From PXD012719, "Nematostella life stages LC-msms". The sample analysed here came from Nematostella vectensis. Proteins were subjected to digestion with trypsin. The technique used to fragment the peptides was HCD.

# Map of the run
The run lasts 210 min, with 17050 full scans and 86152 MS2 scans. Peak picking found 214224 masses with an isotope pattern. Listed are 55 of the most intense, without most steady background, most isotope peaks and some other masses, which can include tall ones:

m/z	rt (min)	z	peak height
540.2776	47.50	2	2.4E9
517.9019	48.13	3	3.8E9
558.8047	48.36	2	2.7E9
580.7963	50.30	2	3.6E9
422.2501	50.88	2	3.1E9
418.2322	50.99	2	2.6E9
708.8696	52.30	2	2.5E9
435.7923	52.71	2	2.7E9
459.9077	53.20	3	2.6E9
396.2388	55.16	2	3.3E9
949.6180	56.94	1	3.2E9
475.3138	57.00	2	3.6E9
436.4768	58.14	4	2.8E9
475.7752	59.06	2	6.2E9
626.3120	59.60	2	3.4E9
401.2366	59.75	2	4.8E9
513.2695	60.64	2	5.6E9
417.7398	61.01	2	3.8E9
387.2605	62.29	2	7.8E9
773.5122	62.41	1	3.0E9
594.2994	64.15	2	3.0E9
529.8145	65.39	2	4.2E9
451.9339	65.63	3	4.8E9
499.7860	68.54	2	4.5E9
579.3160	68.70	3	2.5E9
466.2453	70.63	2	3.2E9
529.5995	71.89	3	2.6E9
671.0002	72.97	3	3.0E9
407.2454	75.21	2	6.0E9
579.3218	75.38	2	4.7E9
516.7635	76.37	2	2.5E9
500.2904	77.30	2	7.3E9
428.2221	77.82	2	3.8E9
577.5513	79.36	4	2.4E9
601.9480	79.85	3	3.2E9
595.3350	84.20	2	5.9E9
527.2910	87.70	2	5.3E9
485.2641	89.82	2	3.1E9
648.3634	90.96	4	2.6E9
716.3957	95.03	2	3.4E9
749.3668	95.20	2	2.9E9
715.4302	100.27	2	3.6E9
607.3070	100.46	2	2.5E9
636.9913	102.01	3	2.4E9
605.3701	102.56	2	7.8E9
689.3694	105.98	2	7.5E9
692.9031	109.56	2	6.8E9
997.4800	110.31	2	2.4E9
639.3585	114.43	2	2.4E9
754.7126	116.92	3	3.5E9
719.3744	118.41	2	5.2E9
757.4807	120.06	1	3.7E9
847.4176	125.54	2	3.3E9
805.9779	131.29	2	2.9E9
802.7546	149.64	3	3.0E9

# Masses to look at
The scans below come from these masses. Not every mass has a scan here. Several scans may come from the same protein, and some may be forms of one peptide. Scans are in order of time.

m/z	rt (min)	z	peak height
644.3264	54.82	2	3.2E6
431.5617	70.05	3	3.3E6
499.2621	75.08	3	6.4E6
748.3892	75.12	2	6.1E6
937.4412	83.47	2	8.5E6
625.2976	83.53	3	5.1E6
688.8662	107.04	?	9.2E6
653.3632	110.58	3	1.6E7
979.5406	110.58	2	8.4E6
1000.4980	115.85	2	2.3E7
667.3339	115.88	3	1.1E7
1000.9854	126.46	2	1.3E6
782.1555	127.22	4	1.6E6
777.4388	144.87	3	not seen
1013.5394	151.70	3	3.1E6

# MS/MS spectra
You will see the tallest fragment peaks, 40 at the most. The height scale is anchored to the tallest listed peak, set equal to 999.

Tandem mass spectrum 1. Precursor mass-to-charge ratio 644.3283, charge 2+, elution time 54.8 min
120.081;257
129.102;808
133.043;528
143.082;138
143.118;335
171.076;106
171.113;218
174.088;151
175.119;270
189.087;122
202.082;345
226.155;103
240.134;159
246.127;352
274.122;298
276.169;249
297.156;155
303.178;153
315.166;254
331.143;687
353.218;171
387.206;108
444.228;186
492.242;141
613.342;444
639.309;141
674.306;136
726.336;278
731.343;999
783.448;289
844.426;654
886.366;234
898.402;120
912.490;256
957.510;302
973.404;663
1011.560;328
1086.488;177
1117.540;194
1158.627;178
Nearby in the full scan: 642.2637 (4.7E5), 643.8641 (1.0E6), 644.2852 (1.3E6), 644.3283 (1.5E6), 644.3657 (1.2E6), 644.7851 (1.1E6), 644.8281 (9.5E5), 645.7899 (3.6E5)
Candidates:
1. AVC(+57.02)LIGNQEQR	99%
Protein: Uncharacterized protein (NEMVEDRAFT_v1g226879, A7S667)
Matched peaks: 133.04 [imm. C(cam)], 143.12 [a2], 171.11 [b2], 175.12 [y1], 303.18 [y2], 331.14 [b3], 387.21 [C(+57.02)LI internal], 444.23 [b4], 731.34 [y6], 844.43 [y7], 957.51 [y8], 1117.54 [y9]

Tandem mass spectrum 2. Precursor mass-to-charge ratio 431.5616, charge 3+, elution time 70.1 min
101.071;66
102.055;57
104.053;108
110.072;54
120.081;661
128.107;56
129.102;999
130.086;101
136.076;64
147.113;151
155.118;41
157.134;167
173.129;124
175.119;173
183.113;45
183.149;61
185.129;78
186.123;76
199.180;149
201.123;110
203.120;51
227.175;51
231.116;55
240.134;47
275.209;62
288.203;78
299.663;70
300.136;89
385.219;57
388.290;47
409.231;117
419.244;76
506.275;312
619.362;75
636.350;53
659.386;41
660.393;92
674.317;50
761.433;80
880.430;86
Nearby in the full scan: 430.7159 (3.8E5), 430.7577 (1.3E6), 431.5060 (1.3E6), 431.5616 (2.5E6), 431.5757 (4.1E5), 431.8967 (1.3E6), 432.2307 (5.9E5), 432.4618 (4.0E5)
Candidates:
1. VGKEEMLSMIR	99%
Protein: Uncharacterized protein (NEMVEDRAFT_v1g226879, A7S667)
Matched peaks: 102.06 [imm. E], 104.05 [imm. M], 129.10 [a2], 175.12 [y1], 288.20 [y2], 419.24 [y3], 506.28 [y4], 619.36 [y5], 674.32 [b6]

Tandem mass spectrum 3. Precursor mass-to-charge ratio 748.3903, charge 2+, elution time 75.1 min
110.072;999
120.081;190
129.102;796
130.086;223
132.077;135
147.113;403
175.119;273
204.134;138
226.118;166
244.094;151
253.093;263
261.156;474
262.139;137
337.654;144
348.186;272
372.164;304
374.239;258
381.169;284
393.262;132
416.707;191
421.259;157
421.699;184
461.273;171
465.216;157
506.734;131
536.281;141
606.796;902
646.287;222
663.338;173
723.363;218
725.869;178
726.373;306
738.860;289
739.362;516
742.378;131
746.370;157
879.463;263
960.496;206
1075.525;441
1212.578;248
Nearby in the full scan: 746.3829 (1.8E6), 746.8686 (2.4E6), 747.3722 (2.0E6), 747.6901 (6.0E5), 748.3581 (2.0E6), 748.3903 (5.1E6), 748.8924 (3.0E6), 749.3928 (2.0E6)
Candidates:
1. GLIHDTLNEELGGK	99%
Protein: Tctex1 domain-containing protein 2 (NEMVEDRAFT_v1g115245, A7SEG2)
Matched peaks: 110.07 [imm. H], 129.10 [y1-H2O], 130.09 [y1-NH3], 147.11 [y1], 204.13 [y2], 244.09 [NE internal], 253.09 [HD internal], 261.16 [y3], 374.24 [y4], 393.26 [a4], 421.26 [b4], 536.28 [b5], 606.80 [y11 2+], 663.34 [y12 2+], 746.37 [y7], 960.50 [y9], 1075.53 [y10], 1212.58 [y11]

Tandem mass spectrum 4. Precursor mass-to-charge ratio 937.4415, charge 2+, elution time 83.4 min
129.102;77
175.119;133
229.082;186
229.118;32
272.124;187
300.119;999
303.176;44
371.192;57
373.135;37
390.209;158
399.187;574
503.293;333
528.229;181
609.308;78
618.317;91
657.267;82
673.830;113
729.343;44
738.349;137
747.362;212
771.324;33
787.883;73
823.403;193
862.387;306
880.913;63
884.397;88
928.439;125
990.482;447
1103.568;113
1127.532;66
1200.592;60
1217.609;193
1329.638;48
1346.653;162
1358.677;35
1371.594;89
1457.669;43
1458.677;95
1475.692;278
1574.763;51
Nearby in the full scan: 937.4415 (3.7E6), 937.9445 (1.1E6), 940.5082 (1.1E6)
Candidates:
1. (+42.01)-ADAVEENIKDEDISQR	99%
Protein: ubiquitinyl hydrolase 1 (NEMVEDRAFT_v1g90769, A7RRA0)
Matched peaks: 175.12 [y1], 229.08 [b2], 229.12 [VE internal], 272.12 [a3], 300.12 [b3], 303.18 [y2], 371.19 [a4], 373.14 [EEN internal], 390.21 [y3], 399.19 [b4], 503.29 [y4], 528.23 [b5], 609.31 [y10 2+], 618.32 [y5], 657.27 [b6], 673.83 [y11 2+], 738.35 [y12 2+], 747.36 [y6], 787.88 [y13 2+], 823.40 [y14 2+], 862.39 [y7], 880.91 [y15 2+], 884.40 [b8], 928.44 [parent-H2O 2+], 990.48 [y8], 1103.57 [y9], 1200.59 [y10-NH3], 1217.61 [y10], 1329.64 [y11-NH3], 1346.65 [y11], 1371.59 [b12], 1458.68 [y12-NH3], 1475.69 [y12], 1574.76 [y13]

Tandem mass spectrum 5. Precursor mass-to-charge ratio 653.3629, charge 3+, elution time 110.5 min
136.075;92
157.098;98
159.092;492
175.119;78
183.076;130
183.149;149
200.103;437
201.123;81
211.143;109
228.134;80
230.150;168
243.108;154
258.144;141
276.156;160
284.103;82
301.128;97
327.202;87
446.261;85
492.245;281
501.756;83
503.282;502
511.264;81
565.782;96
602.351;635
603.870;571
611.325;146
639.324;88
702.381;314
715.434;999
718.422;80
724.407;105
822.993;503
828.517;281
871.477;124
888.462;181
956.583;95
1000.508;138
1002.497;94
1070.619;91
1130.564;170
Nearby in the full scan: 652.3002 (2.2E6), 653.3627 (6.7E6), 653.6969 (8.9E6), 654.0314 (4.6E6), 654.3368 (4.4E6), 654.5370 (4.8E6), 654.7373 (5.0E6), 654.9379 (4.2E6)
Candidates:
1. TKFDPLWNQIIVGGIEK	99%
Protein: Proteasome subunit beta (NEMVEDRAFT_v1g167347, A7S7D6)
Matched peaks: 157.10 [VG internal], 159.09 [imm. W], 183.15 [PL-CO internal], 211.14 [PL internal], 228.13 [GGI internal], 230.15 [b2], 243.11 [NQ internal], 258.14 [y2-H2O], 276.16 [y2], 301.13 [WN internal], 327.20 [IVGG internal], 446.26 [y4], 492.25 [b4], 501.76 [b8 2+], 503.28 [y5], 511.26 [PLWN internal], 565.78 [b9 2+], 602.35 [y6], 639.32 [PLWNQ internal], 702.38 [b6], 715.43 [y7], 828.52 [y8], 888.46 [b7], 956.58 [y9], 1002.50 [b8], 1070.62 [y10], 1130.56 [b9]

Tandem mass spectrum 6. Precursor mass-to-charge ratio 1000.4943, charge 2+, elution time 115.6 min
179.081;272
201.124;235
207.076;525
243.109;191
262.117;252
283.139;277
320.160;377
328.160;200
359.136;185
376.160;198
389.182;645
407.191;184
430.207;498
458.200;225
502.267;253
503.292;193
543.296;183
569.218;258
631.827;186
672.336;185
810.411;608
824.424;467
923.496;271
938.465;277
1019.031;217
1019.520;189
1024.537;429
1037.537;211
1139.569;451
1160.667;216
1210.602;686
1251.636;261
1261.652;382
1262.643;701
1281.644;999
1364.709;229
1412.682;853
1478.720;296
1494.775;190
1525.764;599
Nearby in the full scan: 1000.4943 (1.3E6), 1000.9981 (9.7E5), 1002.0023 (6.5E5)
Candidates:
1. FNGGVLMAADTLGSYGSLAR	99%
Protein: Proteasome subunit beta (NEMVEDRAFT_v1g167347, A7S7D6)
Matched peaks: 201.12 [SL internal], 262.12 [b2], 328.16 [NGGV internal], 359.14 [b4-NH3], 376.16 [b4], 458.20 [b5-NH3], 503.29 [y5], 810.41 [y8], 923.50 [y9], 1024.54 [y10], 1139.57 [y11], 1210.60 [y12], 1281.64 [y13], 1412.68 [y14], 1525.76 [y15]

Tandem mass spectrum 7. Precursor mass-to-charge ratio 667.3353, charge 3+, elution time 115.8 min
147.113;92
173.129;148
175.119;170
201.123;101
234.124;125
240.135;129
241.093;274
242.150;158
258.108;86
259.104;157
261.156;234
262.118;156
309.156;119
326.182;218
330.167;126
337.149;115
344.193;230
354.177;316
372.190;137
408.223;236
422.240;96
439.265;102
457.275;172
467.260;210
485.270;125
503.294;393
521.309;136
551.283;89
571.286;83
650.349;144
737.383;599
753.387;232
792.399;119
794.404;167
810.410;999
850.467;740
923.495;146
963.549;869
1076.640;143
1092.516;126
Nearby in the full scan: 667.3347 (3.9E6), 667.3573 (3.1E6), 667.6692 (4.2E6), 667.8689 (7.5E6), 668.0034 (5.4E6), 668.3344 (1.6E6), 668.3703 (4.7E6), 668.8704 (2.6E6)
The same neutral mass as scan 6, at another charge and at about the same time. Recurring here: that scan's b2, y5, y8 and y9.
Candidates:
1. FNGGVLMAADTLGSYGSLAR	90%
Protein: Proteasome subunit beta (NEMVEDRAFT_v1g167347, A7S7D6)
Matched peaks: 175.12 [y1], 234.12 [a2], 258.11 [AAD internal], 262.12 [b2], 330.17 [DTL internal], 503.29 [y5], 571.29 [b6-NH3], 753.39 [y7], 792.40 [y8-H2O], 810.41 [y8], 923.50 [y9]

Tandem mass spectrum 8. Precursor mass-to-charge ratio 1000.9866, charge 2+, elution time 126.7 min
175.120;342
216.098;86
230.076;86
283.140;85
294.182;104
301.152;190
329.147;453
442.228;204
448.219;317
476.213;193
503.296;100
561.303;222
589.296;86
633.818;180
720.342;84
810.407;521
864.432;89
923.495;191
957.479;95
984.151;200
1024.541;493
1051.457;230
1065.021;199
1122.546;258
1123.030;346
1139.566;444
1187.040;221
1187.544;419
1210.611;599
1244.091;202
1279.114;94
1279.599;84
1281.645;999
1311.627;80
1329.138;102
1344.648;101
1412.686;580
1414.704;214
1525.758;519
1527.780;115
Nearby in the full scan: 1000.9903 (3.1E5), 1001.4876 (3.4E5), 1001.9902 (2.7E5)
Compared with scan 7, this peptide measures about 0.97 Da heavier. The peaks in common include that scan's y1, y5, y8 and y9.
Candidates:
1. FN(+0.98)GGVLMAADTLGSYGSLAR	95%
Protein: Proteasome subunit beta (NEMVEDRAFT_v1g167347, A7S7D6)
Matched peaks: 175.12 [y1], 230.08 [N(+0.98)GG internal], 329.15 [N(+0.98)GGV internal], 448.22 [a5], 476.21 [b5], 503.30 [y5], 561.30 [a6], 589.30 [b6], 720.34 [b7], 810.41 [y8], 923.50 [y9], 1024.54 [y10], 1122.55 [y11-NH3], 1139.57 [y11], 1210.61 [y12], 1281.65 [y13], 1412.69 [y14], 1525.76 [y15]

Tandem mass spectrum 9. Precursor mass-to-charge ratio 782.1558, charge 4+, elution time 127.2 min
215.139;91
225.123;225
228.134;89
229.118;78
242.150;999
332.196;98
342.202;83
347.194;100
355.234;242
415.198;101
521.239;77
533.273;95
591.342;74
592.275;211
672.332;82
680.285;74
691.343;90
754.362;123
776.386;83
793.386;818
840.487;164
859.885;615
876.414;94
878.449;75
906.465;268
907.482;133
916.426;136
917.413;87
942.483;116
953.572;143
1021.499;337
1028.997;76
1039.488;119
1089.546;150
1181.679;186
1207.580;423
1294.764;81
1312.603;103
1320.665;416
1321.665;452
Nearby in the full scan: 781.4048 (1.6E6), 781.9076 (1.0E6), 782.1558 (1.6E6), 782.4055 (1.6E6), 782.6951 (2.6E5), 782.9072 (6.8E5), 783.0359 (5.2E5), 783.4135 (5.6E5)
Candidates:
1. LKEINLEIVEILPDGHC(+57.02)LYNAVADQMK	99%
Protein: ubiquitinyl hydrolase 1 (NEMVEDRAFT_v1g90769, A7RRA0)
Matched peaks: 242.15 [AVA internal], 342.20 [EIV internal], 521.24 [y4], 591.34 [b10 2+], 592.28 [y5], 680.29 [PDGHC(+57.02)L internal], 691.34 [y6], 840.49 [b7], 859.89 [y15 2+], 916.43 [y16 2+], 953.57 [b8], 1039.49 [y9], 1181.68 [b10], 1294.76 [b11], 1312.60 [y11]

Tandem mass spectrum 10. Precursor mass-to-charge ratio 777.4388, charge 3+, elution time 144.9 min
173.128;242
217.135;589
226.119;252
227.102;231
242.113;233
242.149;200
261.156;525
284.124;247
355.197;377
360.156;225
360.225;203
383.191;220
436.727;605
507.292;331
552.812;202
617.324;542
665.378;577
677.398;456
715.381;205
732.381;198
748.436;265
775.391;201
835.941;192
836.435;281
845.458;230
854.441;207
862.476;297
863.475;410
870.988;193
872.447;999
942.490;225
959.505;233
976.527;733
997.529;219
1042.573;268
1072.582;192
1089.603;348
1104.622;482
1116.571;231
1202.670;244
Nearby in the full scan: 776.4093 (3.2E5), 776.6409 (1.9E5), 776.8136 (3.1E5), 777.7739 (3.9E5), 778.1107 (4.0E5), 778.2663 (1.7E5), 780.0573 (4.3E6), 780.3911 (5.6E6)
Candidates:
1. ATSILQGSGLSLLINNAGLFVNK	90%
Protein: C-factor (NEMVEDRAFT_v1g158927, A7RI22)
Matched peaks: 242.11 [b3-H2O], 242.15 [AGL internal], 261.16 [y2], 355.20 [b4-H2O], 360.23 [y3], 507.29 [y4], 677.40 [y6], 748.44 [y7], 845.46 [y8-NH3], 862.48 [y8], 976.53 [y9], 997.53 [b11-H2O], 1072.58 [y10-NH3], 1089.60 [y10]

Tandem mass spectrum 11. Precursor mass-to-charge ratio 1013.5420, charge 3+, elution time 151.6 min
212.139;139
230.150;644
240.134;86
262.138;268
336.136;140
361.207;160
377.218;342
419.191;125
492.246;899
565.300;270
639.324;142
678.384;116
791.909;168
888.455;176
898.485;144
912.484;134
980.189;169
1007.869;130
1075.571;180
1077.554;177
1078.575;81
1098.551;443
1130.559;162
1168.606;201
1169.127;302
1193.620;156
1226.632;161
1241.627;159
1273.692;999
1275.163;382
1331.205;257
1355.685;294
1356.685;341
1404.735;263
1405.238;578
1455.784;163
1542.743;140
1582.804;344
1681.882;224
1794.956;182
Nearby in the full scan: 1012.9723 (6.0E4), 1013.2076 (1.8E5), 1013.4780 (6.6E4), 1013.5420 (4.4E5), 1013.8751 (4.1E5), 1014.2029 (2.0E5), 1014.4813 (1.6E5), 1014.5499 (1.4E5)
Candidates:
1. TKFDPLWNQIIVGGIEKGESFLGFVDK selected as M+1	99%
Protein: Proteasome subunit beta (NEMVEDRAFT_v1g167347, A7S7D6)
Matched peaks: 212.14 [b2-H2O], 230.15 [b2], 262.14 [y2], 361.21 [y3], 377.22 [b3], 419.19 [GFVD internal], 492.25 [b4], 565.30 [y5], 639.32 [PLWNQ internal], 678.38 [y6], 791.91 [y15 2+], 888.46 [b7], 912.48 [y8], 1075.57 [y20 2+], 1098.55 [y10], 1130.56 [b9], 1168.61 [y21 2+], 1226.63 [y11], 1273.69 [y23 2+], 1331.21 [y24 2+], 1355.69 [y12], 1356.69 [y12 isotope], 1404.74 [y25 2+], 1405.24 [y25 2+ isotope], 1455.78 [b12], 1582.80 [y15], 1681.88 [y16], 1794.96 [y17]

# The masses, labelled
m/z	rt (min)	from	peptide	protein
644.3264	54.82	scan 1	AVC(+57.02)LIGNQEQR	Uncharacterized protein (A7S667)
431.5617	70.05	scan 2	VGKEEMLSMIR	Uncharacterized protein (A7S667)
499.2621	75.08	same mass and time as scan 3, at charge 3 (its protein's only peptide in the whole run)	GLIHDTLNEELGGK	Tctex1 domain-containing protein 2 (A7SEG2) (rests on one peptide)
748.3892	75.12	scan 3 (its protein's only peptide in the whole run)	GLIHDTLNEELGGK	Tctex1 domain-containing protein 2 (A7SEG2) (rests on one peptide)
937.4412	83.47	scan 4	(+42.01)-ADAVEENIKDEDISQR	ubiquitinyl hydrolase 1 (A7RRA0)
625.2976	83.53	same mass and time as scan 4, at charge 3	(+42.01)-ADAVEENIKDEDISQR	ubiquitinyl hydrolase 1 (A7RRA0)
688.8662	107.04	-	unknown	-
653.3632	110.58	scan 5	TKFDPLWNQIIVGGIEK	Proteasome subunit beta (A7S7D6)
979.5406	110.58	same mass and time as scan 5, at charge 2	TKFDPLWNQIIVGGIEK	Proteasome subunit beta (A7S7D6)
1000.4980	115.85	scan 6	FNGGVLMAADTLGSYGSLAR	Proteasome subunit beta (A7S7D6)
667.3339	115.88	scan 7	FNGGVLMAADTLGSYGSLAR	Proteasome subunit beta (A7S7D6)
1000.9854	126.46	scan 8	FN(+0.98)GGVLMAADTLGSYGSLAR	Proteasome subunit beta (A7S7D6)
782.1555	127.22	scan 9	LKEINLEIVEILPDGHC(+57.02)LYNAVADQMK	ubiquitinyl hydrolase 1 (A7RRA0)
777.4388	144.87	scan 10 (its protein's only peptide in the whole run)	ATSILQGSGLSLLINNAGLFVNK	C-factor (A7RI22) (rests on one peptide)
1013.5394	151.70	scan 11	TKFDPLWNQIIVGGIEKGESFLGFVDK selected as M+1	Proteasome subunit beta (A7S7D6)

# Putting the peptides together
- Scans 1 and 2: 2 peptides of Uncharacterized protein (NEMVEDRAFT_v1g226879, A7S667). These scans cover residues 221-231 and 608-618 of its 1022 residues.
- Scans 4 and 9: 2 peptides of ubiquitinyl hydrolase 1 (NEMVEDRAFT_v1g90769, A7RRA0). These scans cover residues 2-17 and 136-162 of its 276 residues.
- Scans 5, 6, 7, 8 and 11: 3 peptides of Proteasome subunit beta (NEMVEDRAFT_v1g167347, A7S7D6). These scans cover residues 59-78 and 144-170 of its 262 residues.